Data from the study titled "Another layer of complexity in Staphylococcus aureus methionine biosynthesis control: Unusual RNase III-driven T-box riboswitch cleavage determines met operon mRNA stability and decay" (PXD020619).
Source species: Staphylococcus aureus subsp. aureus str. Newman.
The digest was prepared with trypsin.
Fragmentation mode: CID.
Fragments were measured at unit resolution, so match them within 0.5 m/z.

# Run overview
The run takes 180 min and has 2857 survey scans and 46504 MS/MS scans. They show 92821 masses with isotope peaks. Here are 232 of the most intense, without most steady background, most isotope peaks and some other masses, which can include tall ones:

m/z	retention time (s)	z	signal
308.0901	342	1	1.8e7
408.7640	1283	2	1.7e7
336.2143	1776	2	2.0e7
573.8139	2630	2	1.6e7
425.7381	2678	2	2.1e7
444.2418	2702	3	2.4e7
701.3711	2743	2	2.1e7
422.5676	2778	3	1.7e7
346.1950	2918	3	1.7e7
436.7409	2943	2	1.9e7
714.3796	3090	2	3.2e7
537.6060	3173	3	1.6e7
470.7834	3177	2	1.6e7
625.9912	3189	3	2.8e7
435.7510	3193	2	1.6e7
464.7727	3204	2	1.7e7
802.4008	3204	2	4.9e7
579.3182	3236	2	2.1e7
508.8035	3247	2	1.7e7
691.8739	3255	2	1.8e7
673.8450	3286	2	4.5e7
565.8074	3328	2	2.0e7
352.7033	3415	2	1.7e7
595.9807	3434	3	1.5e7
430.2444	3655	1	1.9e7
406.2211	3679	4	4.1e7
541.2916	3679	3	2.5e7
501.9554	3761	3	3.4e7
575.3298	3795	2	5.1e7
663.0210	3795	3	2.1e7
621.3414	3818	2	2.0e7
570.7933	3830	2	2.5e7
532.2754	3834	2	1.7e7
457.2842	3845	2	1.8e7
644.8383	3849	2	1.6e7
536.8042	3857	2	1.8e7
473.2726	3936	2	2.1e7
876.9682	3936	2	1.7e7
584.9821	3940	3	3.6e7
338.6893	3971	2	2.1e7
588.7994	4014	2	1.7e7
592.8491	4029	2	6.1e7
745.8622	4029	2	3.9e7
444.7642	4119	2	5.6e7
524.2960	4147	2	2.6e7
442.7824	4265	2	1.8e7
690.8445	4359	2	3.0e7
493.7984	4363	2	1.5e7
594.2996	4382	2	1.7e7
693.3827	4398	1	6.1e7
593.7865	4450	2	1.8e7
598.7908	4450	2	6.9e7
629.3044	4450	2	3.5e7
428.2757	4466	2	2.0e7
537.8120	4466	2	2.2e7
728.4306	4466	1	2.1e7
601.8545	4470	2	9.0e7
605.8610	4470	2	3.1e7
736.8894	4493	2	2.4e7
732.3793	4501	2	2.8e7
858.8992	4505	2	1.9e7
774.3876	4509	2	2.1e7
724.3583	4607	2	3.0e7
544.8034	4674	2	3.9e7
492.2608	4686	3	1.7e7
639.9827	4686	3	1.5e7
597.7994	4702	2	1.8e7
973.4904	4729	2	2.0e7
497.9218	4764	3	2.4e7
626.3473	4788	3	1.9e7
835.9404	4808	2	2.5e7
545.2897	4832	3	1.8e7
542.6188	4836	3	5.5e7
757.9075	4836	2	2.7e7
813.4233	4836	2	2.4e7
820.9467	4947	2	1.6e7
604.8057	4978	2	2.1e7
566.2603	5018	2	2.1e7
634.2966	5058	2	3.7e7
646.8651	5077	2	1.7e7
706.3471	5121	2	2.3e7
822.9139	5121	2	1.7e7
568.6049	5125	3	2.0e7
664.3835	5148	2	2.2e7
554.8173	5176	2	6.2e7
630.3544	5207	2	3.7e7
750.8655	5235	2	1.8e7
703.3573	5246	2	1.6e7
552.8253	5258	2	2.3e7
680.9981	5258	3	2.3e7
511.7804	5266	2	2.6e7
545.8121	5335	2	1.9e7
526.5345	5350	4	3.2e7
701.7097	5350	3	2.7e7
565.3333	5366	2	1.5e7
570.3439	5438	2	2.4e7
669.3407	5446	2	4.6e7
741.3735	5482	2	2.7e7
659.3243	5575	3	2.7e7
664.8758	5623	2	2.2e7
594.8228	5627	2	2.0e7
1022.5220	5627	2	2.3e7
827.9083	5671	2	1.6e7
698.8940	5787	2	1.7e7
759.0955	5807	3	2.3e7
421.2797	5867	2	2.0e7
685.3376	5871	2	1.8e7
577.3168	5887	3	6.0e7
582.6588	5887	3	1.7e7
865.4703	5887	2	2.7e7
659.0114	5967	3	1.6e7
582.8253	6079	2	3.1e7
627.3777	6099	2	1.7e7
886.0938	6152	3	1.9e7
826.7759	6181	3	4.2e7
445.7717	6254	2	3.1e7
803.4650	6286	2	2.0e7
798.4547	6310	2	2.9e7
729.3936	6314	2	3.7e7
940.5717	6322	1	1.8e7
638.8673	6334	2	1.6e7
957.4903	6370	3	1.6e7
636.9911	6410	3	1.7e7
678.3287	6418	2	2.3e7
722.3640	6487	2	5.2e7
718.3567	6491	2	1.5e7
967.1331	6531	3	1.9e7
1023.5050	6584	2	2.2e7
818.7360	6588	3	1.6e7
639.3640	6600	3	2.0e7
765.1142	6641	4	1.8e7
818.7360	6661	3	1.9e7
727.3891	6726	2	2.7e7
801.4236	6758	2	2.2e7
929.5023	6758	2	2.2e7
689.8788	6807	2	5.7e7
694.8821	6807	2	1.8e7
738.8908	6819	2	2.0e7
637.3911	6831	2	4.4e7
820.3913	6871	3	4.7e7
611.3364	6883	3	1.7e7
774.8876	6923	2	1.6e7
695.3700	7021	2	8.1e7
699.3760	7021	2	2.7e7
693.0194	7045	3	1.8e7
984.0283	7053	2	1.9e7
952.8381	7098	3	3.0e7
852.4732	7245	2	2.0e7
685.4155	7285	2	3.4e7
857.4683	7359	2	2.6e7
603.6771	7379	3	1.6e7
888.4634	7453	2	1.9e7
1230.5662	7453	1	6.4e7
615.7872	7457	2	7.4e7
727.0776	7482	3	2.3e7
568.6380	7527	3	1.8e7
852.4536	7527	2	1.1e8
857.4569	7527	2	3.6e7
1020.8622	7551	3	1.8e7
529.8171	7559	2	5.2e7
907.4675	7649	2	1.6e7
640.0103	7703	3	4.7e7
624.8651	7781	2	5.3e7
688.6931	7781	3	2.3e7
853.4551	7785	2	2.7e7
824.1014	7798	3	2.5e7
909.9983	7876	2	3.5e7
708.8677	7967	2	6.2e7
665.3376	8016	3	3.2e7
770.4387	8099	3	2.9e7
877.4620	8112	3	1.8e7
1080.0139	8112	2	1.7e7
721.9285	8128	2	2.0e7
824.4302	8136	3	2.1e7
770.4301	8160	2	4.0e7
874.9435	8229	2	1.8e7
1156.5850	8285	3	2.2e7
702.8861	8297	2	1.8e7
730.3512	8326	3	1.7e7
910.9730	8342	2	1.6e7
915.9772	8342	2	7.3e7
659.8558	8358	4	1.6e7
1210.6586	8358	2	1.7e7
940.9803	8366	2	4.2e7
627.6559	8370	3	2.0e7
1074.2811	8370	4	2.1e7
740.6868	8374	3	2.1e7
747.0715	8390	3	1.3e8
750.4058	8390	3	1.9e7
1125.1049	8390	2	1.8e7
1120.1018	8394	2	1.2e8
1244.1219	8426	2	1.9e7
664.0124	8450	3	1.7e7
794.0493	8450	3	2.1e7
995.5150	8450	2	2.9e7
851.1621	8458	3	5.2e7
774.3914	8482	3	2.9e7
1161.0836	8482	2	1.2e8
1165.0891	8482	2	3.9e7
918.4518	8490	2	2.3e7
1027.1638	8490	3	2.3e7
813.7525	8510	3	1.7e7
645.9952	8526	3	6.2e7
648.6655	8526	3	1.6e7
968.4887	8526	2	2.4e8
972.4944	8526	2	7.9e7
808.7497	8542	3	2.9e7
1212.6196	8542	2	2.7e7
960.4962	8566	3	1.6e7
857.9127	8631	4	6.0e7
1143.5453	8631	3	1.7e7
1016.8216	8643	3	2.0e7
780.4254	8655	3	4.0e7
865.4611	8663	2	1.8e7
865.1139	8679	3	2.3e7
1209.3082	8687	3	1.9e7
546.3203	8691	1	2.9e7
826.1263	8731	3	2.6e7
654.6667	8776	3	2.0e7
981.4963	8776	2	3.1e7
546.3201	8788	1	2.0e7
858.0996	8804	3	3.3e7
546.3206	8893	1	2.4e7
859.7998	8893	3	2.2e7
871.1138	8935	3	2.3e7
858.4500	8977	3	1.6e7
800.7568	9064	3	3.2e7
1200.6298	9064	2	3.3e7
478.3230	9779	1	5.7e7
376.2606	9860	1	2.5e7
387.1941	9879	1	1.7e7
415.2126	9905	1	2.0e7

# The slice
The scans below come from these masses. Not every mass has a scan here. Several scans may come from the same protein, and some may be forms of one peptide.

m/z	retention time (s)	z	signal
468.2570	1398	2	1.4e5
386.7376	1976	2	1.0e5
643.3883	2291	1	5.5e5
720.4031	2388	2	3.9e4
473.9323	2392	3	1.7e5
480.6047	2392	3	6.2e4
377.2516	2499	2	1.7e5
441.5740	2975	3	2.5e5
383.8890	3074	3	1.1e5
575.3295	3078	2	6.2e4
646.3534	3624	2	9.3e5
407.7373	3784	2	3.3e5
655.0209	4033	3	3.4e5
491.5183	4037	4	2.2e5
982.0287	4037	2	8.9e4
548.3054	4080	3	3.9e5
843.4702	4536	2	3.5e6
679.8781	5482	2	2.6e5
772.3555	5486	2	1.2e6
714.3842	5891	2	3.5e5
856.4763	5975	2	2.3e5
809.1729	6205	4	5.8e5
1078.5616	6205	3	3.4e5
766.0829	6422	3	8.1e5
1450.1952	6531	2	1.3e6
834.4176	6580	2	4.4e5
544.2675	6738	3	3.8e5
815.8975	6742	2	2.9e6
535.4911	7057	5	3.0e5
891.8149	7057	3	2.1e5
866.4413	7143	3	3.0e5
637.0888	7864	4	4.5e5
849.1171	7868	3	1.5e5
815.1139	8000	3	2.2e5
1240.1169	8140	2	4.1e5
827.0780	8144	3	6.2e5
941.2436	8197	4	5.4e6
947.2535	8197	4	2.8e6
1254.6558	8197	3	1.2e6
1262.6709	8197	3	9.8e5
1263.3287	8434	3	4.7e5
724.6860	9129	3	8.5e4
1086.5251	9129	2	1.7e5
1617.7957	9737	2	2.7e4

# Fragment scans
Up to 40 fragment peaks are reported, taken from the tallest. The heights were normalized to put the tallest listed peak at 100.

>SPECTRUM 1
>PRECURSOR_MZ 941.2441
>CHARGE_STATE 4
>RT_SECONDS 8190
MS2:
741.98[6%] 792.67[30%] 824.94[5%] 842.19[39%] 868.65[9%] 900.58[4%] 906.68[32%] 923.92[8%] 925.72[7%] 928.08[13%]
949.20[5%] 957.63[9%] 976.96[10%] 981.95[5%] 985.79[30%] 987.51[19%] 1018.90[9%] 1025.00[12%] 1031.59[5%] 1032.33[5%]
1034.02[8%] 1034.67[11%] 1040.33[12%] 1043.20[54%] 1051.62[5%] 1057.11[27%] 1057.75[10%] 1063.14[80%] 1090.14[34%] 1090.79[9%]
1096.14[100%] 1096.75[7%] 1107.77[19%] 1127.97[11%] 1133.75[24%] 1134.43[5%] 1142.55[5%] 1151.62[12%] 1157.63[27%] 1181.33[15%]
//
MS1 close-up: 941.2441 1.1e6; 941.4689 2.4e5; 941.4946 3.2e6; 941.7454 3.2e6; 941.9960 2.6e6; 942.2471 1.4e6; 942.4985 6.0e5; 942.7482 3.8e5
Likeliest peptide: EYAIVNLDQLNKFEDGTEVTPALLVESGVVKNEK
ID confidence: 0.99
Peak labels: y14(2+) at 741.98, y15(2+) at 792.67, y16(2+) at 842.19, y24(3+) at 868.65, y17(2+) at 906.68, b16(2+) at 925.72, y19(2+) at 985.79, y27(3+) at 987.51, y28(3+) at 1025.00, b18-18(2+) at 1031.59, y20(2+) at 1043.20, y29(3+) at 1063.14, b19(2+) at 1090.14, y30(3+) at 1096.14, y21(2+) at 1107.77, y31(3+) at 1133.75, b10-17 at 1142.55, y22(2+) at 1181.33

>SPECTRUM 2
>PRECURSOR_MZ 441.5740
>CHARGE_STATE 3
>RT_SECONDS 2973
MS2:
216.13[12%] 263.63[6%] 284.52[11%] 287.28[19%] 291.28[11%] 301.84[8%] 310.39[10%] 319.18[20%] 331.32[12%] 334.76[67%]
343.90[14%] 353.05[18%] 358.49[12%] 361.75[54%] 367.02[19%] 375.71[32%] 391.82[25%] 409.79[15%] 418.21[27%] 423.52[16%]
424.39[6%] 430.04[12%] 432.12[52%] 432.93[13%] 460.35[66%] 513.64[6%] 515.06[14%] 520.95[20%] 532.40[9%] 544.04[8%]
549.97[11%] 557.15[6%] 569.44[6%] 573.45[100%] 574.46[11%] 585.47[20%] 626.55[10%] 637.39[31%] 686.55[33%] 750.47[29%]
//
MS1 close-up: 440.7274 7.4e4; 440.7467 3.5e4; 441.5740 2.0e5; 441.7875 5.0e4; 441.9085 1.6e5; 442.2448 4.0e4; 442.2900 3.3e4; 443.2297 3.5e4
Likeliest peptide: ANH[Carbamidomethyl]EQIIEAIK
ID confidence: 0.65
Alternative assignments: ANHE[Carbamidomethyl]QIIEAIK, 0.05; another sequence or form, 0.30
Too few site-determining ions to place the modification firmly.
Peak labels, taking the likeliest candidate: y5(2+) at 287.28, b5-18(2+) at 310.39, b5(2+) at 319.18, y3 at 331.32, y6(2+) at 343.90, b6(2+) at 375.71, b7-18(2+) at 423.52, b7(2+) at 432.12, y4 at 460.35, b9(2+) at 532.40, y9(2+) at 569.44, y5 at 573.45, y5 isotope at 574.46, y10(2+) at 626.55, b5 at 637.39, y6 at 686.55, b6 at 750.47

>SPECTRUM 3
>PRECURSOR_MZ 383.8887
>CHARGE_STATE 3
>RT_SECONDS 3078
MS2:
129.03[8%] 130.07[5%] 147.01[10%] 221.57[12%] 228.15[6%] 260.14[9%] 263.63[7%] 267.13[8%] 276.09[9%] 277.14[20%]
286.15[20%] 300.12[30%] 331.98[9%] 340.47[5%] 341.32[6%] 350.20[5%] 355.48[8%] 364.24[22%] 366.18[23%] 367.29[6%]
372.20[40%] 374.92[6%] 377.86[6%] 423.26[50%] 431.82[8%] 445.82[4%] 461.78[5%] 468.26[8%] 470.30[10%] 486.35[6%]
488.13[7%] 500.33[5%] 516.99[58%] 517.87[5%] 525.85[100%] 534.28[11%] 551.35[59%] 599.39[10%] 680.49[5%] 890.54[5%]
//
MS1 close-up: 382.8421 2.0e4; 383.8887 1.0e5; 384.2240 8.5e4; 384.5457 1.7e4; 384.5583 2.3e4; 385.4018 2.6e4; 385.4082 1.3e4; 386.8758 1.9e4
Likeliest peptide: VKEIEQYIK
ID confidence: 0.99
Peak labels: y1-18 at 129.03, y1 at 147.01, b2 at 228.15, y2 at 260.14, y4(2+) at 276.09, b5(2+) at 300.12, b6(2+) at 364.24, y3 at 423.26, b7(2+) at 445.82, y7(2+) at 461.78, b4 at 470.30, y8-18(2+) at 516.99, y8(2+) at 525.85, y4-17 at 534.28, y4 at 551.35, b5 at 599.39, y5 at 680.49, b7 at 890.54

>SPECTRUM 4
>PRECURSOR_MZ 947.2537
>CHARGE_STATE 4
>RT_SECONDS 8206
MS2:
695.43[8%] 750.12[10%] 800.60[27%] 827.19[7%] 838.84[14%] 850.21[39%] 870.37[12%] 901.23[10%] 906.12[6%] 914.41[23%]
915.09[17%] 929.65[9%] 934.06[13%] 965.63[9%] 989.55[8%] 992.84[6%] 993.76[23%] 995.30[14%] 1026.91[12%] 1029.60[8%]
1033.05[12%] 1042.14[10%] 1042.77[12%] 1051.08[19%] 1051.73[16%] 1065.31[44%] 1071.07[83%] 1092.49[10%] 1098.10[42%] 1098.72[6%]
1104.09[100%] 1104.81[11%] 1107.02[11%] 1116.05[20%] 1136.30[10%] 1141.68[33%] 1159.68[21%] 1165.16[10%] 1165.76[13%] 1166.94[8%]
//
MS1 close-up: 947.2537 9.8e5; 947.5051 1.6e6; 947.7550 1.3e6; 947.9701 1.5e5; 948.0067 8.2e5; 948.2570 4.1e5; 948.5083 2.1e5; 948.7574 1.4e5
Against scan 1, the neutral mass is about 24.04 Da heavier. Shifted by that mass, divided by the ion's charge: that scan's y28(3+) to 1033.05, y29(3+) to 1071.07, y30(3+) to 1104.09.
Likeliest peptide: EYAIVNLDQLNK[Label:13C(6)15N(2)]FEDGTEVTPALLVESGVVK[Label:13C(6)15N(2)]NEK[Label:13C(6)15N(2)]
ID confidence: 0.99
Peak labels: y14(2+) at 750.12, y15(2+) at 800.60, y16(2+) at 850.21, b15(2+) at 901.23, y17(2+) or y25(3+) at 914.41, b16(2+) at 929.65, y19(2+) at 993.76, b9-17 at 1029.60, y28(3+) at 1033.05, y20(2+) at 1051.08, y29(3+) at 1071.07, y30(3+) at 1104.09, y10 at 1104.81, y21(2+) at 1116.05, y31(3+) or b10-18 at 1141.68, b10 at 1159.68

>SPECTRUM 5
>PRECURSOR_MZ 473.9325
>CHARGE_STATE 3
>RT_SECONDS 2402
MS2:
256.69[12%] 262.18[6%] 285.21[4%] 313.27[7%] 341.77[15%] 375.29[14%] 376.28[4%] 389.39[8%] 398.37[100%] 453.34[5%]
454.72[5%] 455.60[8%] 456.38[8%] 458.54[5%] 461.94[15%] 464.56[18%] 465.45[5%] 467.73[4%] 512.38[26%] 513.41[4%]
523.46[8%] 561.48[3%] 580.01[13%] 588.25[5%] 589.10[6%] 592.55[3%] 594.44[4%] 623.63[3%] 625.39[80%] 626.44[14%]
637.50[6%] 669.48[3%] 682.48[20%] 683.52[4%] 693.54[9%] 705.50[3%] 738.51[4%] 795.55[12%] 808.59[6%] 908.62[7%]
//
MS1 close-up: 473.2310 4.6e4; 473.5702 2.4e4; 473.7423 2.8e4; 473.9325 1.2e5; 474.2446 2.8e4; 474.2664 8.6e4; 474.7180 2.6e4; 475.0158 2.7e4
Likeliest peptide: RQPQDIGIHSIR
ID confidence: 0.99
Peak labels: y4(2+) at 256.69, b2 at 285.21, y6(2+) at 341.77, y3 at 375.29, y3 isotope at 376.28, b7-18(2+) or y7-18(2+) at 389.39, y7(2+) or b7(2+) at 398.37, y4 at 512.38, y4 isotope at 513.41, b9(2+) at 523.46, b5 or y5 at 625.39, y6 at 682.48, y6 isotope at 683.52, b6 at 738.51, y7 or b7 at 795.55, b8 at 908.62

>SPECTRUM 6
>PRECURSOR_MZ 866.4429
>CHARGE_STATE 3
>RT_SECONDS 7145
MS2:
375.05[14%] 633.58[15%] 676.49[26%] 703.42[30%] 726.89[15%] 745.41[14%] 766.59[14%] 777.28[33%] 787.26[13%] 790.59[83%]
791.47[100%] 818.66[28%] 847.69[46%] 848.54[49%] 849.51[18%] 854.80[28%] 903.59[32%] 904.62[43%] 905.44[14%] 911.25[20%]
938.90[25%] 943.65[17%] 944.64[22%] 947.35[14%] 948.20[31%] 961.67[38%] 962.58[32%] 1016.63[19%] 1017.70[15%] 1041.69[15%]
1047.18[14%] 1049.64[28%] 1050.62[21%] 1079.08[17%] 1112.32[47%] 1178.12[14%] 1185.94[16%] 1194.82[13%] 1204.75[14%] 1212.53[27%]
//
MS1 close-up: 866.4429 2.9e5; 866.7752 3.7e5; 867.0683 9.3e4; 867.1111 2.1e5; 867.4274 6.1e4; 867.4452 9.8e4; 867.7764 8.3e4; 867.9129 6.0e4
Likeliest peptide: KC[Carbamidomethyl]QSLQAIDEVLYSGQTGMLSLR
ID confidence: 0.90
Peak labels: y6 at 676.49, b6 at 745.41, y14(2+) at 777.28, b14(2+) at 818.66, b16(2+) at 911.25, y9-18 at 944.64, b17(2+) at 961.67, y9 at 962.58, a9 at 1016.63, y10 at 1049.64, y10 isotope at 1050.62, b20(2+) at 1112.32, y11 or b22(2+) at 1212.53

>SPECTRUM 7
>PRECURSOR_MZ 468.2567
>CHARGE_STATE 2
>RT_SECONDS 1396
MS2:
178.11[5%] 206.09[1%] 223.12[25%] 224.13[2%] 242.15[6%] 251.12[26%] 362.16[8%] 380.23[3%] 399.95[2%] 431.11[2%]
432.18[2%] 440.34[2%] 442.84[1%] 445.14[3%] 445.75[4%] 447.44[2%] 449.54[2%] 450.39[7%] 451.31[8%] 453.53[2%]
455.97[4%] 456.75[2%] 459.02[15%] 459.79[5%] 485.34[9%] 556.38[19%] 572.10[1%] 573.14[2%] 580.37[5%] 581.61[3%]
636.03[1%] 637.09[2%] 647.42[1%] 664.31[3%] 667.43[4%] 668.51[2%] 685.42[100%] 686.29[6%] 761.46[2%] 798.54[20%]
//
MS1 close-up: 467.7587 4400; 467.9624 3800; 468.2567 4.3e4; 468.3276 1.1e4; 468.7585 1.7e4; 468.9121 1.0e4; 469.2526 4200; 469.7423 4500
Likeliest peptide: HIEAPVNR
ID confidence: 0.99
Peak labels: a2 at 223.12, b2 at 251.12, b3-18 at 362.16, b3 at 380.23, y7(2+) at 399.95, b4 at 451.31, p-18(2+) at 459.02, y4 at 485.34, y5 at 556.38, b6 at 647.42, y6-18 at 667.43, y6-18 isotope at 668.51, y6 at 685.42, y6 isotope at 686.29, b7 at 761.46, y7 at 798.54

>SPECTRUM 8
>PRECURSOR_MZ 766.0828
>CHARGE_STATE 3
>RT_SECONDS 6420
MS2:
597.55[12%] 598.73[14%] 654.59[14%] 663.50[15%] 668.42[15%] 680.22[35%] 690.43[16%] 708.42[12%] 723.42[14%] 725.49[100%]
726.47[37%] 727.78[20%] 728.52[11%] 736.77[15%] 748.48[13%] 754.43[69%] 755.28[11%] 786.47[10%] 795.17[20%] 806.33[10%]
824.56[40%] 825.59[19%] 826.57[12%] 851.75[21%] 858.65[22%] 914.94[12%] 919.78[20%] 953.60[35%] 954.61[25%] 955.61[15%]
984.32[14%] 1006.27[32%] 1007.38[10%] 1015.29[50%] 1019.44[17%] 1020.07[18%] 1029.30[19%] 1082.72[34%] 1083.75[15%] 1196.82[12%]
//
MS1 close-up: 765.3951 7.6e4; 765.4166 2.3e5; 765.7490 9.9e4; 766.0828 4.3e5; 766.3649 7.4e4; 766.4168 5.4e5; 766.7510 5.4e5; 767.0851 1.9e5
Likeliest peptide: EEAEK[Label:13C(6)15N(2)]LK[Label:13C(6)15N(2)]EQLEEVGATVEIK[Label:13C(6)15N(2)]
ID confidence: 0.50
Alternative assignments: EEAEK[Label:13C(6)15N(2)]LK[Label:13C(6)15N(2)]EQLEEVGATVELK[Label:13C(6)15N(2)], 0.50
The I/L forms fit the peaks equally well.
Peak labels, taking the likeliest candidate: y5 at 597.55, b11-18(2+) at 663.50, y6 at 668.42, y18(3+) at 680.22, b6-18 at 690.43, b6 at 708.42, y19(3+) at 723.42, y7 at 725.49, y7 isotope at 726.47, y14(2+) at 795.17, y8 at 824.56, y8 isotope at 825.59, y15(2+) at 851.75, y16(2+) at 919.78, y9 at 953.60, y9 isotope at 954.61, y17(2+) at 984.32, b18-18(2+) at 1006.27, b18(2+) at 1015.29, y10 at 1082.72, y10 isotope at 1083.75

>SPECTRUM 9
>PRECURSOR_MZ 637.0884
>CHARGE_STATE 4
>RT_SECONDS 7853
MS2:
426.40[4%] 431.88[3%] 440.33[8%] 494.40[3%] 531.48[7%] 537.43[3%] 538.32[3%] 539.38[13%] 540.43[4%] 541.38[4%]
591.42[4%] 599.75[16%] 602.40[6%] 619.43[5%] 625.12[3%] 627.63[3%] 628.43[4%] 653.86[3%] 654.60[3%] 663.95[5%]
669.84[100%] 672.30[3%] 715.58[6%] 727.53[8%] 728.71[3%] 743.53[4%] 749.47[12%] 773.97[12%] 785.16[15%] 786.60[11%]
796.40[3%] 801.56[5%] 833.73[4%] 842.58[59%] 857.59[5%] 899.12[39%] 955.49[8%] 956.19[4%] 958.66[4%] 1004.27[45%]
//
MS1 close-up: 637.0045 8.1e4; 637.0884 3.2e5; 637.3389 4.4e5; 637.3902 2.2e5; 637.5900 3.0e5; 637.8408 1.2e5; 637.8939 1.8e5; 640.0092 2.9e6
Likeliest peptide: ILAAAVPLLDDFDIELTEAHHNK
ID confidence: 0.90
Peak labels: b5 at 440.33, b6 at 539.38, b6 isotope at 540.43, y15(3+) at 599.75, y11(2+) at 653.86, y17(3+) at 669.84, y12(2+) at 727.53, b8 at 749.47, y21(3+) at 773.97, y13(2+) at 785.16, y14(2+) at 842.58, y15(2+) at 899.12, y16(2+) at 955.49, y17(2+) at 1004.27

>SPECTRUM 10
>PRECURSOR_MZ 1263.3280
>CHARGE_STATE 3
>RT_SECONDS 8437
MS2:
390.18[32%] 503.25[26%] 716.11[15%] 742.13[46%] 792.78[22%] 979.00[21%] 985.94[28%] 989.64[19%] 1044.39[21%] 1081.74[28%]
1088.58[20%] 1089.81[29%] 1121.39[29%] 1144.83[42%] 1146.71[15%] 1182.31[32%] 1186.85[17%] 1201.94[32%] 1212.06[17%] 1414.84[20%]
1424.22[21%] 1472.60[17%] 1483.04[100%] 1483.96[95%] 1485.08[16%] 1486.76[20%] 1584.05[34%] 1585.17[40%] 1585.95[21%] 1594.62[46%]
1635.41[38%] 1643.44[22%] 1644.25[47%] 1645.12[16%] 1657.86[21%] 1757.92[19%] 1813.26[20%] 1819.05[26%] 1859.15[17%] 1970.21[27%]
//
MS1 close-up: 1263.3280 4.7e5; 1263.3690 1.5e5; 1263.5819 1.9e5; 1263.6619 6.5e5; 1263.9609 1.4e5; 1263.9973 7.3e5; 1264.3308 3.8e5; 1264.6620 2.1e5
Likeliest peptide: [Delta:H(2)C(2)]-EYAIVNLDQLNKFEDGTEVTPALLVESGVVKNEK
ID confidence: 0.35
Alternative assignments: another sequence or form, 0.65
Peak labels: y3 or b3 at 390.18, b4 at 503.25, y14(2+) at 742.13, y15(2+) at 792.78, y19(2+) at 985.94, y9 at 989.64, y10 at 1088.58, b20-18(2+) at 1144.83, y11 at 1201.94, y33(3+) at 1212.06, y14 at 1483.04, y14 isotope at 1483.96, y15 at 1584.05, y29-18(2+) at 1585.17, y30(2+) at 1643.44, b15 at 1819.05, b16-17 at 1859.15, y19 at 1970.21

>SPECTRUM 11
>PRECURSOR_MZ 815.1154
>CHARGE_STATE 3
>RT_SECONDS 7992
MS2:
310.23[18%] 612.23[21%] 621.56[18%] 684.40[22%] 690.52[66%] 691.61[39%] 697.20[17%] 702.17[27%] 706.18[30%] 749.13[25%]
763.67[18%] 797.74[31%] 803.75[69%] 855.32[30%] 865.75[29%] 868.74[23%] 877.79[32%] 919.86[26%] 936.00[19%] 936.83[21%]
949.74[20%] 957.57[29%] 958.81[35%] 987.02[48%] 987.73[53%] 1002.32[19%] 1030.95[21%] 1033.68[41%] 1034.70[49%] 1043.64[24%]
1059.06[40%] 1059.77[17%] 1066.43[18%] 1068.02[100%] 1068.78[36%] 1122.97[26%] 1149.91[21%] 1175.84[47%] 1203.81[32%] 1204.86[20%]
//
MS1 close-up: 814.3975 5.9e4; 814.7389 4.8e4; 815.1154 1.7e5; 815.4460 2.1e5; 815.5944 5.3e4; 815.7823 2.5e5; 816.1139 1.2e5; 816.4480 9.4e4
Likeliest peptide: AHTITIVGLGNYGIDDLPLGIYK
ID confidence: 0.90
Peak labels: y2 or b3 at 310.23, b12-18(2+) at 612.23, y6 at 690.52, y6 isotope at 691.61, b14-18(2+) at 697.20, b14(2+) at 706.18, b15(2+) at 763.67, y7 at 803.75, b17-18(2+) at 868.74, b17(2+) at 877.79, b20-18(2+) or y19-18(2+) at 1002.32, y9 at 1033.68, y20(2+) or b21(2+) at 1068.02, y11 at 1203.81, y11 isotope at 1204.86

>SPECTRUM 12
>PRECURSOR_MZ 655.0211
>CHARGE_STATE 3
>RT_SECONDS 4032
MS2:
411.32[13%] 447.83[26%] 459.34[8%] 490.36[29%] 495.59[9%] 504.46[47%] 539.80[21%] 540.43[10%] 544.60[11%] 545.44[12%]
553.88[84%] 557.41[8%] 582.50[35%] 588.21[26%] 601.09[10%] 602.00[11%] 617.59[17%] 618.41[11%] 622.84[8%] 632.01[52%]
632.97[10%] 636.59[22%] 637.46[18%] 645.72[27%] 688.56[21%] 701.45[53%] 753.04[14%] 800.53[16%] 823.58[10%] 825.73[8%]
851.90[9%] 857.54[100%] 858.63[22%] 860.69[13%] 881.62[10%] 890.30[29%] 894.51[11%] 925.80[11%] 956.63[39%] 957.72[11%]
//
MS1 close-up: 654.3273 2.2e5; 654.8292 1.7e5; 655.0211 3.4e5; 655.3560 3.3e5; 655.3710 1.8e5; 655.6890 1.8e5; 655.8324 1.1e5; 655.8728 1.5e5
Likeliest peptide: LAEEKGHEIVGVIENTPK
ID confidence: 0.99
Peak labels: b8(2+) at 447.83, y4 at 459.34, b9(2+) at 504.46, b10(2+) at 553.88, b11(2+) at 582.50, b12-18(2+) at 622.84, b12(2+) at 632.01, y6 at 701.45, b14(2+) at 753.04, y7 at 800.53, y15(2+) at 825.73, y8 at 857.54, y8 isotope at 858.63, b16(2+) at 860.69, y16(2+) at 890.30, b8 at 894.51, y17(2+) at 925.80, y9 at 956.63, y9 isotope at 957.72

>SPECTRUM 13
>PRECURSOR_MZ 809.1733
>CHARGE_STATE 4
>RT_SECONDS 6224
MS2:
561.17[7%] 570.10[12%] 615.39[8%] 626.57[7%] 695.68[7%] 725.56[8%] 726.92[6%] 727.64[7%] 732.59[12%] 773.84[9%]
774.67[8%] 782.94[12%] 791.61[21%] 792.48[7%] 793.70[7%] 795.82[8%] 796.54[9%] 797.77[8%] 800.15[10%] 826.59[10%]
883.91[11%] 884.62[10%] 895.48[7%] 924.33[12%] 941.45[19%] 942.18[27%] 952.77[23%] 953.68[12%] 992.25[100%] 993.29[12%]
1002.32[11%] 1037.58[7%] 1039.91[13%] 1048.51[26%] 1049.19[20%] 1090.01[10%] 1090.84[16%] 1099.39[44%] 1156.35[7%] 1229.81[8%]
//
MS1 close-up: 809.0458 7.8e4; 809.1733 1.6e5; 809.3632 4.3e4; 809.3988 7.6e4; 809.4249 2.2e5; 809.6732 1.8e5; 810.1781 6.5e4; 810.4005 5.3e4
Likeliest peptide: MK[Label:13C(6)15N(2)]DTQLAQITLTDDSTGAIANPIHLSTAYK[Label:13C(6)15N(2)]
ID confidence: 0.90
Peak labels: b10(2+) at 570.10, b11(2+) at 626.57, b6 at 725.56, y14(2+) at 732.59, y15(2+) at 782.94, b7 at 796.54, y16(2+) or b15-18(2+) at 826.59, y17(2+) at 883.91, b8 at 924.33, y19(2+) at 992.25, y20(2+) at 1048.51, b21-18(2+) or y21-18(2+) at 1090.01, y21(2+) or b21(2+) at 1099.39

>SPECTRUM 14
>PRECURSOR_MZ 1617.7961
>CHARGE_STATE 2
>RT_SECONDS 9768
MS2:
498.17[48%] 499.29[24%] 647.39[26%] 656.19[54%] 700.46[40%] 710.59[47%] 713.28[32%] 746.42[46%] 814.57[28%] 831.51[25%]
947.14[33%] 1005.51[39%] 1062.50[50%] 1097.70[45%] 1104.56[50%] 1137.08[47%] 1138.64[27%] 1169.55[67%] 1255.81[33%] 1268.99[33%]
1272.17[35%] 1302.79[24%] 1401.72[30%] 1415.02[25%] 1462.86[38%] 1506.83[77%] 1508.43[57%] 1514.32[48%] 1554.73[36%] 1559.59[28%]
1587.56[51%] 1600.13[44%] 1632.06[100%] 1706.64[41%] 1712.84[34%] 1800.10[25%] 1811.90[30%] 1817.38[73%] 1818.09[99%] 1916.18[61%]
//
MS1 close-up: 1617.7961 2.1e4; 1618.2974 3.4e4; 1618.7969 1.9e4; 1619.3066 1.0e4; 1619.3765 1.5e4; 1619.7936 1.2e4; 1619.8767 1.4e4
Likeliest peptide: unassigned

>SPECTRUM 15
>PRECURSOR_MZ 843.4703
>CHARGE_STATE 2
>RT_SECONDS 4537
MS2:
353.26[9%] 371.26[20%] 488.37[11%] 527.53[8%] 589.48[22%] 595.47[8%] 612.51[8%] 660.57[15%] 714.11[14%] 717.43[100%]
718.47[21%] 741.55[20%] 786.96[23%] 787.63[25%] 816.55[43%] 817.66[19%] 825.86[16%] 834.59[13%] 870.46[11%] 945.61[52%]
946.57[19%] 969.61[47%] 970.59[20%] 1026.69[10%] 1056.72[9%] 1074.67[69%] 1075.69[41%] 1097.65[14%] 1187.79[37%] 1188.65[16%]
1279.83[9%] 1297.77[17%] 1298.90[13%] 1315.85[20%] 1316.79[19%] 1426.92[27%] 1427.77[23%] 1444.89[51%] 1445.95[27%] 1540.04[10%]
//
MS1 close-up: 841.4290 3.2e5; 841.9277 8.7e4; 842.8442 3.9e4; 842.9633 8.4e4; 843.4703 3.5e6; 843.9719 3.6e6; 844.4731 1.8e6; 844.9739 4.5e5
Likeliest peptide: LKEQLEEVGATVEIK
ID confidence: 0.50
Alternative assignments: LKEQLEEVGATVELK, 0.50
The I/L forms fit the peaks equally well.
Peak labels, taking the likeliest candidate: b3-18 at 353.26, b3 at 371.26, y4 at 488.37, y5 at 589.48, b5-17 at 595.47, b5 at 612.51, y6 at 660.57, b13(2+) or y13-18(2+) at 714.11, y7 at 717.43, y7 isotope at 718.47, b6 at 741.55, y14(2+) at 786.96, y8 at 816.55, y8 isotope at 817.66, p-18(2+) at 834.59, b7 at 870.46, y9 at 945.61, y9 isotope at 946.57, b8 at 969.61, b8 isotope at 970.59, b9 at 1026.69, y10-18 at 1056.72, y10 at 1074.67, y10 isotope at 1075.69, b10 at 1097.65, y11 at 1187.79, y11 isotope at 1188.65, b12-18 at 1279.83, b12 at 1297.77, b12 isotope at 1298.90, y12 at 1315.85, y12 isotope at 1316.79, b13 at 1426.92, y13 at 1444.89, y13 isotope at 1445.95, b14 at 1540.04

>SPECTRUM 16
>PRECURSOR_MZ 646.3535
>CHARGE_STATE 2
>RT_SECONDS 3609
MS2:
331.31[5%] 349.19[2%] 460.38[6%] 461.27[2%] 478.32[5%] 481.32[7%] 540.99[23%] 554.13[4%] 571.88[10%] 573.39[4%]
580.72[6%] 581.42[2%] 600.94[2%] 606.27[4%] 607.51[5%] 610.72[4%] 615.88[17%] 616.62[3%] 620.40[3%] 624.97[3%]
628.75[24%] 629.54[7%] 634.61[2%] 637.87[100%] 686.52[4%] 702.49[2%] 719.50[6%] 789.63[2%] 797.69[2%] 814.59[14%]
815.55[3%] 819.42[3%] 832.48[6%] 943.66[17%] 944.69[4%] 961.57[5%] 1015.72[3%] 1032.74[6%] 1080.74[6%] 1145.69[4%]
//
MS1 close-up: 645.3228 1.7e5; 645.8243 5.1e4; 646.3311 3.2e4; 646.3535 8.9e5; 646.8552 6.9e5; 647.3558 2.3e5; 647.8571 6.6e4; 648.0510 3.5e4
Likeliest peptide: [Delta:H(2)C(2)]-ANHEQIIEAIK
ID confidence: 0.65
Alternative assignments: another sequence or form, 0.35
Peak labels: b3 at 349.19, y4 at 460.38, b4 at 478.32, y9(2+) at 540.99, b5 at 606.27, y6 at 686.52, b6-17 at 702.49, b6 at 719.50, y7 at 814.59, b7 at 832.48, y8 at 943.66, y8 isotope at 944.69, b8 at 961.57, b9-17 at 1015.72, b9 at 1032.74, y9 at 1080.74, b10 at 1145.69

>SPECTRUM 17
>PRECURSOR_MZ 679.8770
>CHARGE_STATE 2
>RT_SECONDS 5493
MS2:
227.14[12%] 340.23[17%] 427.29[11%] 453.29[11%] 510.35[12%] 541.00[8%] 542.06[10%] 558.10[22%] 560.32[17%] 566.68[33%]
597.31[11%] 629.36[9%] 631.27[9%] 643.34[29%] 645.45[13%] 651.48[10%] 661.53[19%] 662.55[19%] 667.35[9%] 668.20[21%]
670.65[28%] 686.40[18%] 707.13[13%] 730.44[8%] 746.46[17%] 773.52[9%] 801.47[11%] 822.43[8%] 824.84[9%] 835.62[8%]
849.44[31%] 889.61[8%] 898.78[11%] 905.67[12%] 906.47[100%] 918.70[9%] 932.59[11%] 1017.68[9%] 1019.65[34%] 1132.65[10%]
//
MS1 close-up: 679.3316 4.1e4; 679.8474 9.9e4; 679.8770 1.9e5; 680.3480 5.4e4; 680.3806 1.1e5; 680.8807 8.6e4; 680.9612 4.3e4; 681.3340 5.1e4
Likeliest peptide: ILLIGYGAMNQR[Label:13C(6)15N(4)]
ID confidence: 0.99
Peak labels: b2 at 227.14, b3 at 340.23, y3 at 427.29, b4 at 453.29, b5 at 510.35, y10(2+) at 566.68, y5 at 629.36, a6 at 645.45, y6 at 686.40, b7 at 730.44, a8 at 773.52, b8 at 801.47, y7 at 849.44, y8 at 906.47, b9 at 932.59, y9 at 1019.65, y10 at 1132.65

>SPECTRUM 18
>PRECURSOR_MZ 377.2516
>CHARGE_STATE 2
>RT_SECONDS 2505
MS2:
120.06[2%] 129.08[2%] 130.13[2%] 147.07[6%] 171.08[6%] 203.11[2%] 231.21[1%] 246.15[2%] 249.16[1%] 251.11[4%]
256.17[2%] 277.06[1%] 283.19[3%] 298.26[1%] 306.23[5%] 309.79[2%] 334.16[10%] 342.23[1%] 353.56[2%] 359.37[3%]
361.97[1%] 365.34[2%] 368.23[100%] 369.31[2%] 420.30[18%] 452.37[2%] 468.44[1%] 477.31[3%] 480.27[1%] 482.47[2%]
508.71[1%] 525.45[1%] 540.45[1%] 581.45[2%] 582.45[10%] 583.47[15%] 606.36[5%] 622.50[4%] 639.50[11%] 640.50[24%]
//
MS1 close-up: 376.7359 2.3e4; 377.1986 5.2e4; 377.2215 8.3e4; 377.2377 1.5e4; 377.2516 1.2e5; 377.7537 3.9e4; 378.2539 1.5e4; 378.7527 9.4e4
Likeliest peptide: IGTLITK[Label:13C(6)15N(2)]
ID confidence: 0.99
Peak labels: b2 at 171.08, p-18(2+) at 368.23, y3 at 369.31, b6-17 at 582.45, y5 at 583.47, y6-18 at 622.50, y6 at 640.50

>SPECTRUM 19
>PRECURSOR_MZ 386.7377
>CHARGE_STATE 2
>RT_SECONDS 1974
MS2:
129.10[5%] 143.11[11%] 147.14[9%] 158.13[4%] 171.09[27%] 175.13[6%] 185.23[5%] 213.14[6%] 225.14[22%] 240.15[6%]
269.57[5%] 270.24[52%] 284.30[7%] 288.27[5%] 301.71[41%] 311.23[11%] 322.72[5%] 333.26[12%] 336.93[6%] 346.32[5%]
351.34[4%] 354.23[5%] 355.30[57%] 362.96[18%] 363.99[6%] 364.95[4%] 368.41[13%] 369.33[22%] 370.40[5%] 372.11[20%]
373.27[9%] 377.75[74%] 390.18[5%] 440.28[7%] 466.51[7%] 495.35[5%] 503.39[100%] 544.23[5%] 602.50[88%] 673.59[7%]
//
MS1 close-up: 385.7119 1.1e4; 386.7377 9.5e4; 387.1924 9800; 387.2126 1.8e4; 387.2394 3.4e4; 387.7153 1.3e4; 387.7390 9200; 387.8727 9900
Likeliest peptide: VAVIGTGR
ID confidence: 0.99
Peak labels: a2 at 143.11, y1-17 at 158.13, b2 at 171.09, y1 at 175.13, b3 at 270.24, y6(2+) at 301.71, y3 at 333.26, y4-18 at 372.11, p-18(2+) at 377.75, y4 at 390.18, b5 at 440.28, y5 at 503.39, y6 at 602.50, y7 at 673.59

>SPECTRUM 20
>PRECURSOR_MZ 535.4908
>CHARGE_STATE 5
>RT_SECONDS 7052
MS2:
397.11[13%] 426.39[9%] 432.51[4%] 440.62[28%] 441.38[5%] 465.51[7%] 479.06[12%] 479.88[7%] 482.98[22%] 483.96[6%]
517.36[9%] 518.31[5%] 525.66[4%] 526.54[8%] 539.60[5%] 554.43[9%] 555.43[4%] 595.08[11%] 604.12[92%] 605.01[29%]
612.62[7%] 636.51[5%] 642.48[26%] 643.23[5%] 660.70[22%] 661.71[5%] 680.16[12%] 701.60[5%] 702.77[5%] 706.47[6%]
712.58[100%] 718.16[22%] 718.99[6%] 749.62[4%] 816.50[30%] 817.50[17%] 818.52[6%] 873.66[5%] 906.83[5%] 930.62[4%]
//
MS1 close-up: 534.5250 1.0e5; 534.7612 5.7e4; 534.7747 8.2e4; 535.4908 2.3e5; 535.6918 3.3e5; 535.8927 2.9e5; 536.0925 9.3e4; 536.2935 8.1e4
Relative to scan 9, the neutral mass is about 128.09 Da heavier. Recurring here: scan 9's b8. Moved by the same mass, divided by the ion's charge: that scan's y11(2+) to 718.16 (y12(2+) here), y15(3+) to 642.48 (y16(3+) here), y17(3+) to 712.58 (y18(3+) here), y21(3+) to 816.50 (y22(3+) here).
Likeliest peptide: ILAAAVPLLDDFDIELTEAHHNKK
ID confidence: 0.99
Peak labels: y12(3+) at 479.06, y8(2+) at 482.98, y4 at 526.54, y10(2+) at 604.12, b7 at 636.51, y16(3+) at 642.48, y11(2+) at 660.70, y17(3+) at 680.16, y18(3+) at 712.58, y12(2+) at 718.16, b8 at 749.62, y22(3+) at 816.50

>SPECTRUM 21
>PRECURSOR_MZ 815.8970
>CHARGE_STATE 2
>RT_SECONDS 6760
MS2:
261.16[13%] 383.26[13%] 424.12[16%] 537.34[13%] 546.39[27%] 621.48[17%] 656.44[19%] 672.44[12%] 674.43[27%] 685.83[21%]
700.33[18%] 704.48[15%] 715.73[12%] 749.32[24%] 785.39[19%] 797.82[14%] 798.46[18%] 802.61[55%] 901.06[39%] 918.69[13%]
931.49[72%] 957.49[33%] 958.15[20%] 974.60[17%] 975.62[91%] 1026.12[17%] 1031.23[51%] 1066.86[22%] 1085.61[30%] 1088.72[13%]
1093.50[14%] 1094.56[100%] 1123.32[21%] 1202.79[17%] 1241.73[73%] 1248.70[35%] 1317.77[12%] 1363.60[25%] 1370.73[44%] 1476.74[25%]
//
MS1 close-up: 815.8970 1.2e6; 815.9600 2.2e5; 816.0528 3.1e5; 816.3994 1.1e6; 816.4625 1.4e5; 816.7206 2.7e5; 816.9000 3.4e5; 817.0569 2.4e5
Likeliest peptide: LFEFYEQQYDIK[Label:13C(6)15N(2)]
ID confidence: 0.99
Peak labels: b2 at 261.16, y3 at 383.26, b4 at 537.34, y4 at 546.39, y9(2+) at 621.48, y5-18 at 656.44, a5 at 672.44, y5 at 674.43, y10(2+) at 685.83, b5 at 700.33, y6-17 at 785.39, y6 at 802.61, y7 at 931.49, b7 at 957.49, b8 at 1085.61, y8 at 1094.56, y9 at 1241.73, b9 at 1248.70, b10 at 1363.60, y10 at 1370.73, b11 at 1476.74

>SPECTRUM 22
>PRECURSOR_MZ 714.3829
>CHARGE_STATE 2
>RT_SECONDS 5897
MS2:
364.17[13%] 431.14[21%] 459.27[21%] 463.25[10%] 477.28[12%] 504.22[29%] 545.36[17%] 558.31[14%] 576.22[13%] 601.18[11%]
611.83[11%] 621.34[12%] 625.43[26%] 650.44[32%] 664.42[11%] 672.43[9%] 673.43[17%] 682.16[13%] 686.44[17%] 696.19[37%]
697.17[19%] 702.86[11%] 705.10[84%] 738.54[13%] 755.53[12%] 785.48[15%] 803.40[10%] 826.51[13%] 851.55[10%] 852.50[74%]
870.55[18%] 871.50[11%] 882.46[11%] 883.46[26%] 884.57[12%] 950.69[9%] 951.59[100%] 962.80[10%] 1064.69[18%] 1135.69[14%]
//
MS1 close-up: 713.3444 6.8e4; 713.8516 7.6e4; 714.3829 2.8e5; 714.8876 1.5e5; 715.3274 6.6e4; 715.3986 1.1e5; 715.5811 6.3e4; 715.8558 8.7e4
Likeliest peptide: EYAIVNLDQLNK[Label:13C(6)15N(2)]
ID confidence: 0.99
Peak labels: b3 at 364.17, b4-18 at 459.27, b4 at 477.28, b5-18 at 558.31, b5 at 576.22, y5 at 625.43, b6-18 at 672.43, b6-17 at 673.43, p-18(2+) at 705.10, y6 at 738.54, b7-18 at 785.48, b7 at 803.40, y7 at 852.50, y8 at 951.59, y9 at 1064.69, y10 at 1135.69

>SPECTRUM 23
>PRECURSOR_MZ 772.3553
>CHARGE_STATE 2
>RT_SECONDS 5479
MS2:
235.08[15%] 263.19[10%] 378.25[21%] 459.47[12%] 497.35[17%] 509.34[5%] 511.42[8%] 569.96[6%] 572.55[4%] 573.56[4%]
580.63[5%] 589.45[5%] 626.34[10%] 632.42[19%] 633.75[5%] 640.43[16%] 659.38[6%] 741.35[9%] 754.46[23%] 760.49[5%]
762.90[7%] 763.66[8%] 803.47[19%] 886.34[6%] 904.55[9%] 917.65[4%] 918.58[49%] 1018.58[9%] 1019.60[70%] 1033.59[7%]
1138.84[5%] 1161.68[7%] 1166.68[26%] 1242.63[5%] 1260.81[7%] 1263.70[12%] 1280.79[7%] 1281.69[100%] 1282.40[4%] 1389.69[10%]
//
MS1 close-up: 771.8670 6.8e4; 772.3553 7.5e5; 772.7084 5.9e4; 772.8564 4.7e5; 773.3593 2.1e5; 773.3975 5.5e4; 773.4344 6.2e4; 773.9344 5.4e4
Likeliest peptide: YVDFTDYEQVEK[Label:13C(6)15N(2)]
ID confidence: 0.99
Peak labels: b2 at 263.19, b3 at 378.25, a4 at 497.35, y4 at 511.42, b5 at 626.34, y10-18(2+) at 632.42, y5 at 640.43, b6 at 741.35, p-18(2+) at 763.66, y6 at 803.47, b7-18 at 886.34, b7 at 904.55, y7 at 918.58, y8 at 1019.60, b8 at 1033.59, b9 at 1161.68, y9 at 1166.68, b10-18 at 1242.63, b10 at 1260.81, y10-18 at 1263.70, y10 at 1281.69, b11 at 1389.69

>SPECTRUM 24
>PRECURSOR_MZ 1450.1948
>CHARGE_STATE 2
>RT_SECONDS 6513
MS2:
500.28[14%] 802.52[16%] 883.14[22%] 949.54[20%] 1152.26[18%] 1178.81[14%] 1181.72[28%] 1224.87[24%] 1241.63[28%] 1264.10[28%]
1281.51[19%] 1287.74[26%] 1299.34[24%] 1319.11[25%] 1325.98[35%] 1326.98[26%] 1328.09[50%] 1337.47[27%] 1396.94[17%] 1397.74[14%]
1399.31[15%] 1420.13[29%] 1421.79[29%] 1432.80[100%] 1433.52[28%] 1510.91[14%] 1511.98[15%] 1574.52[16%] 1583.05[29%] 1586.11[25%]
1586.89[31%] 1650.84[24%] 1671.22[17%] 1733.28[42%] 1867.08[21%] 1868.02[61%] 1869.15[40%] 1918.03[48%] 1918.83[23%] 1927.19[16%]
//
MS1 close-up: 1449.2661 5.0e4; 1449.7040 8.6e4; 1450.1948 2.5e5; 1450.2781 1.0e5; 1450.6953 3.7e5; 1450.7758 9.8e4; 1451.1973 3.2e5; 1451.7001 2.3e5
Likeliest peptide: no peptide assigned

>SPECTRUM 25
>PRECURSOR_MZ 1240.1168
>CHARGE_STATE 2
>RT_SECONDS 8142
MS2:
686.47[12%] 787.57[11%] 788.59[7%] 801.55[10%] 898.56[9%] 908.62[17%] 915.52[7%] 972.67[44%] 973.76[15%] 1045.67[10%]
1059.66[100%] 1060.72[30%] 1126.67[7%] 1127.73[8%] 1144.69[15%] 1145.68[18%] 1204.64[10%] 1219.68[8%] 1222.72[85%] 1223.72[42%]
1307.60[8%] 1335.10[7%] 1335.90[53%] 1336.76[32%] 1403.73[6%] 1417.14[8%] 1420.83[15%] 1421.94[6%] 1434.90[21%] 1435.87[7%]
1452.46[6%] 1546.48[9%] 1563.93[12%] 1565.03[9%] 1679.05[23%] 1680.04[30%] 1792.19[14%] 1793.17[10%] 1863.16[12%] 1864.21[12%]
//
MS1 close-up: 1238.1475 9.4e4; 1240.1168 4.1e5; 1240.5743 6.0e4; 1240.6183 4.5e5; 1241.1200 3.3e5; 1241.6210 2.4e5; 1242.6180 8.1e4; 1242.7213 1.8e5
Likeliest peptide: C[Carbamidomethyl]QSLQAIDEVLYSGQTGMLSLR[Label:13C(6)15N(4)]
ID confidence: 0.99
Peak labels: y6 at 686.47, y7 at 787.57, y7 isotope at 788.59, b7 at 801.55, b8-18 at 898.56, y8 at 915.52, y9 at 972.67, y9 isotope at 973.76, b9 at 1045.67, y10 at 1059.66, y10 isotope at 1060.72, b10-18 at 1126.67, b10-17 at 1127.73, b10 at 1144.69, y11 at 1222.72, y11 isotope at 1223.72, y12 at 1335.90, y12 isotope at 1336.76, b12-17 at 1403.73, b12 at 1420.83, b12 isotope at 1421.94, y13 at 1434.90, y13 isotope at 1435.87, y14 at 1563.93, y14 isotope at 1565.03, y15 at 1679.05, y16 at 1792.19, y16 isotope at 1793.17, y17 at 1863.16, y17 isotope at 1864.21

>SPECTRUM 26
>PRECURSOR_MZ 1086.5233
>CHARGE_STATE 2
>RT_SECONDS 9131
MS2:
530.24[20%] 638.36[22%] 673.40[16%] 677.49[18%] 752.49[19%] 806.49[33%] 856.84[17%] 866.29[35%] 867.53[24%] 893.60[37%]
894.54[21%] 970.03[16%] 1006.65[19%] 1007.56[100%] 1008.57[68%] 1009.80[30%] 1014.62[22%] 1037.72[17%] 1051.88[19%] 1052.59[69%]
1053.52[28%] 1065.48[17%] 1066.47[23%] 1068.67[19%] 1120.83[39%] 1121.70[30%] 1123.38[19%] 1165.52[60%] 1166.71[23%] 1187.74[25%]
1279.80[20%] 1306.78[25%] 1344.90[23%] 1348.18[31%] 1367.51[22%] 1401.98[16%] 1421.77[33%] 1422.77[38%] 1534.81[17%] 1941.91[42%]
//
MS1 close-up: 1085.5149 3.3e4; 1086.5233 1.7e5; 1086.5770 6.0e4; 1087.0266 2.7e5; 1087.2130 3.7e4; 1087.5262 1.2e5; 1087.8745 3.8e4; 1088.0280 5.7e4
Likeliest peptide: [Delta:H(2)C(2)]-VSFDYIDWINSEFGQIGR
ID confidence: 0.85
Alternative assignments: another sequence or form, 0.15
Peak labels: y5 at 530.24, b5 at 638.36, y6 at 677.49, y7 at 806.49, b7 at 866.29, y8 at 893.60, y8 isotope at 894.54, y9 at 1007.56, y9 isotope at 1008.57, b8 at 1052.59, b8 isotope at 1053.52, y10 at 1120.83, y10 isotope at 1121.70, b9 at 1165.52, b9 isotope at 1166.71, b10 at 1279.80, y11 at 1306.78, y12 at 1421.77, y13 at 1534.81

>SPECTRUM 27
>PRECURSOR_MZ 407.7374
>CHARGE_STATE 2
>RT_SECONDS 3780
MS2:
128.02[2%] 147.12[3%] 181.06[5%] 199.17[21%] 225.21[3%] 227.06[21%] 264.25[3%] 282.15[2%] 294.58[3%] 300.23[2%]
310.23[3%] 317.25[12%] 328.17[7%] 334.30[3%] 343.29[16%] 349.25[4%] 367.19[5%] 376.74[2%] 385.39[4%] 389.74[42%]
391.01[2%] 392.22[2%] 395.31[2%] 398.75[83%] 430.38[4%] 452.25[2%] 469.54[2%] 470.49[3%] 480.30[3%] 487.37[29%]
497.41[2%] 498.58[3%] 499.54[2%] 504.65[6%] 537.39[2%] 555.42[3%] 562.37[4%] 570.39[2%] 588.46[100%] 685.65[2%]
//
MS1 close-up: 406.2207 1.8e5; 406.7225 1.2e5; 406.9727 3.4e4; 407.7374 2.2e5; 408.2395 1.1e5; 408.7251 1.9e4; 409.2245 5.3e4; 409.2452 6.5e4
Likeliest peptide: none found

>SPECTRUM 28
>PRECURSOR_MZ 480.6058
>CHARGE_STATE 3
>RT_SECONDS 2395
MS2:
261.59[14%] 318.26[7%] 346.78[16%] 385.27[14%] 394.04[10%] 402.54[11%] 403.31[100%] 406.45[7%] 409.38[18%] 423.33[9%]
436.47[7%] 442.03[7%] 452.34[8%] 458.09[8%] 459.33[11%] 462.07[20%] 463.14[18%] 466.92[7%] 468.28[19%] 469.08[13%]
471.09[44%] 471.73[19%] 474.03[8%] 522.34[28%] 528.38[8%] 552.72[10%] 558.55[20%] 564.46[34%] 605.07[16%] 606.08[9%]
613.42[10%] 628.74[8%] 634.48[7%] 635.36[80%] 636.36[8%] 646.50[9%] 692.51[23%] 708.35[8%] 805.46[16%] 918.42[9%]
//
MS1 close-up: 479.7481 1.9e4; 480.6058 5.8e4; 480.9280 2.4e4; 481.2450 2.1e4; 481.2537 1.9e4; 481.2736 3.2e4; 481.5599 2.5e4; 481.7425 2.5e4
Likeliest peptide: R[Label:13C(6)15N(4)]QPQDIGIHSIR[Label:13C(6)15N(4)]
ID confidence: 0.95
Peak labels: y6(2+) at 346.78, y3 at 385.27, y7(2+) or b7(2+) at 403.31, y4 at 522.34, b9(2+) at 528.38, y10-18(2+) at 564.46, b5 or y5 at 635.36, y6 at 692.51, b7 or y7 at 805.46, b8 at 918.42

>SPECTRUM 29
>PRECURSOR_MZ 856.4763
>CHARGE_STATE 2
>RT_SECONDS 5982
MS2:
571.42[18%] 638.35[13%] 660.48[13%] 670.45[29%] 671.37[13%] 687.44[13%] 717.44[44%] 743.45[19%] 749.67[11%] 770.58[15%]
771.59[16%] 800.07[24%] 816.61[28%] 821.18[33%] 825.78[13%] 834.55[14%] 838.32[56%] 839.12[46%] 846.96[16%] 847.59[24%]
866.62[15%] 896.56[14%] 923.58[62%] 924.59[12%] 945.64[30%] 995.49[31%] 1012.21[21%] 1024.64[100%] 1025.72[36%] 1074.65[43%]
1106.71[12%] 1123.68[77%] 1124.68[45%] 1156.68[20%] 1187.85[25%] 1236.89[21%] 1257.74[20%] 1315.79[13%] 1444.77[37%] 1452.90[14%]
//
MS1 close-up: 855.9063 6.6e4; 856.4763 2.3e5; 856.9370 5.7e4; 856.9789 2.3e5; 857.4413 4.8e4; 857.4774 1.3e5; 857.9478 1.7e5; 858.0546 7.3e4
Likeliest peptide: [Delta:H(2)C(2)]-LKEQLEEVGATVEIK
ID confidence: 0.40
Alternative assignments: [Delta:H(2)C(2)]-LKEQLEEVGATVELK, 0.40; another sequence or form, 0.20
The I/L forms fit the peaks equally well.
Peak labels, taking the likeliest candidate: y5-18 at 571.42, b5 at 638.35, y6 at 660.48, y7 at 717.44, y8 at 816.61, p-18(2+) at 847.59, b7 at 896.56, y9 at 945.64, b8 at 995.49, y10 at 1074.65, b10-17 at 1106.71, b10 at 1123.68, b10 isotope at 1124.68, y11 at 1187.85, y12 at 1315.79, y13 at 1444.77, b13 at 1452.90

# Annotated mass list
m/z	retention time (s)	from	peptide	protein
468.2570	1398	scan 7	HIEAPVNR	apbA
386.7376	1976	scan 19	VAVIGTGR	D-lactate dehydrogenase (A0A0H3KAJ0)
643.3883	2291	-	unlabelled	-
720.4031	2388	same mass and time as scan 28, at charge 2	R[Label:13C(6)15N(4)]QPQDIGIHSIR[Label:13C(6)15N(4)]	dapB
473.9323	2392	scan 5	RQPQDIGIHSIR	dapB
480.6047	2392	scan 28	R[Label:13C(6)15N(4)]QPQDIGIHSIR[Label:13C(6)15N(4)]	dapB
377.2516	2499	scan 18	IGTLITK[Label:13C(6)15N(2)]	pyrH
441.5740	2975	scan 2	ANH[Carbamidomethyl]EQIIEAIK (uncertain)	rplL, if the peptide is right
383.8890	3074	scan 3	VKEIEQYIK	Uncharacterized protein (A0A0H3K5X4)
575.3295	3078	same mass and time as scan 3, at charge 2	VKEIEQYIK	Uncharacterized protein (A0A0H3K5X4)
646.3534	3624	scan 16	[Delta:H(2)C(2)]-ANHEQIIEAIK (uncertain)	rplL, if the peptide is right
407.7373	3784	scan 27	unlabelled	-
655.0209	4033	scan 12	LAEEKGHEIVGVIENTPK	dapB
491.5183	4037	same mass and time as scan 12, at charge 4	LAEEKGHEIVGVIENTPK	dapB
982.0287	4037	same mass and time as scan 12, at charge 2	LAEEKGHEIVGVIENTPK	dapB
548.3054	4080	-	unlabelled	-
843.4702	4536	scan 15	LKEQLEEVGATVEIK (I or L uncertain)	rplL
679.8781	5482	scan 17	ILLIGYGAMNQR[Label:13C(6)15N(4)]	dapB
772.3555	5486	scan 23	YVDFTDYEQVEK[Label:13C(6)15N(2)]	homocysteine desulfhydrase (A0A0H3KEB2)
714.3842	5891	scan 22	EYAIVNLDQLNK[Label:13C(6)15N(2)]	rplO
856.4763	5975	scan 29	[Delta:H(2)C(2)]-LKEQLEEVGATVEIK (only a guess)	rplL, if the peptide is right
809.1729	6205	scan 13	MK[Label:13C(6)15N(2)]DTQLAQITLTDDSTGAIANPIHLSTAYK[Label:13C(6)15N(2)]	homocysteine desulfhydrase (A0A0H3KEB2)
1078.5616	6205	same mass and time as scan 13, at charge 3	MK[Label:13C(6)15N(2)]DTQLAQITLTDDSTGAIANPIHLSTAYK[Label:13C(6)15N(2)]	homocysteine desulfhydrase (A0A0H3KEB2)
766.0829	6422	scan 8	EEAEK[Label:13C(6)15N(2)]LK[Label:13C(6)15N(2)]EQLEEVGATVEIK[Label:13C(6)15N(2)] (I or L uncertain)	rplL
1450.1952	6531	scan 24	unlabelled	-
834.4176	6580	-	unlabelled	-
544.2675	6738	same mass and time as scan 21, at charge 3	LFEFYEQQYDIK[Label:13C(6)15N(2)]	homocysteine desulfhydrase (A0A0H3KEB2)
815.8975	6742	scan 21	LFEFYEQQYDIK[Label:13C(6)15N(2)]	homocysteine desulfhydrase (A0A0H3KEB2)
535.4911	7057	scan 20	ILAAAVPLLDDFDIELTEAHHNKK	dapB
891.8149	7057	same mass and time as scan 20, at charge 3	ILAAAVPLLDDFDIELTEAHHNKK	dapB
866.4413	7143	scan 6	KC[Carbamidomethyl]QSLQAIDEVLYSGQTGMLSLR	homocysteine desulfhydrase (A0A0H3KEB2)
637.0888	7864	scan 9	ILAAAVPLLDDFDIELTEAHHNK	dapB
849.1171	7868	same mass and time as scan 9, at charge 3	ILAAAVPLLDDFDIELTEAHHNK	dapB
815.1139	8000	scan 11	AHTITIVGLGNYGIDDLPLGIYK	Nucleotide pyrophosphohydrolase (A0A0H3KEJ2)
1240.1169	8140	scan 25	C[Carbamidomethyl]QSLQAIDEVLYSGQTGMLSLR[Label:13C(6)15N(4)]	homocysteine desulfhydrase (A0A0H3KEB2)
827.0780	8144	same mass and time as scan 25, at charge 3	C[Carbamidomethyl]QSLQAIDEVLYSGQTGMLSLR[Label:13C(6)15N(4)]	homocysteine desulfhydrase (A0A0H3KEB2)
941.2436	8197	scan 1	EYAIVNLDQLNKFEDGTEVTPALLVESGVVKNEK	rplO
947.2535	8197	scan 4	EYAIVNLDQLNK[Label:13C(6)15N(2)]FEDGTEVTPALLVESGVVK[Label:13C(6)15N(2)]NEK[Label:13C(6)15N(2)]	rplO
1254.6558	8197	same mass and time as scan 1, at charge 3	EYAIVNLDQLNKFEDGTEVTPALLVESGVVKNEK	rplO
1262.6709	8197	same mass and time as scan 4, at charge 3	EYAIVNLDQLNK[Label:13C(6)15N(2)]FEDGTEVTPALLVESGVVK[Label:13C(6)15N(2)]NEK[Label:13C(6)15N(2)]	rplO
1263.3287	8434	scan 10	[Delta:H(2)C(2)]-EYAIVNLDQLNKFEDGTEVTPALLVESGVVKNEK (only a guess)	rplO, if the peptide is right
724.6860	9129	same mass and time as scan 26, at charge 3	[Delta:H(2)C(2)]-VSFDYIDWINSEFGQIGR	Uncharacterized protein (A0A0H3K5X4)
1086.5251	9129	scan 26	[Delta:H(2)C(2)]-VSFDYIDWINSEFGQIGR	Uncharacterized protein (A0A0H3K5X4)
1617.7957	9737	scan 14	unlabelled	-

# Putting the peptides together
- Scans 1, 4 and 22: 2 peptides of Large ribosomal subunit protein uL15 (rplO, A6QJ73). These scans cover residues 73-106 of its 146 residues. Scan 10 may belong here too.
- Scans 3 and 26: 2 peptides of Uncharacterized protein (NWMN_0229, A0A0H3K5X4). These scans cover residues 112-129 and 151-159 of its 163 residues.
- Scans 5, 9, 12, 17, 20 and 28: 5 peptides of 4-hydroxy-tetrahydrodipicolinate reductase (dapB, A6QGU7). These scans cover residues 3-14, 18-35, 116-139 and 174-185 of its 240 residues.
- Scans 6, 13, 21, 23 and 25: 5 peptides of homocysteine desulfhydrase (NWMN_0351, A0A0H3KEB2). These scans cover residues 1-30, 102-113, 116-127 and 260-282 of its 367 residues.
- Scans 8 and 15: 2 peptides of Large ribosomal subunit protein bL12 (rplL, A6QEJ2). These scans cover residues 103-122 of its 122 residues. Scans 2, 16 and 29 may belong here too.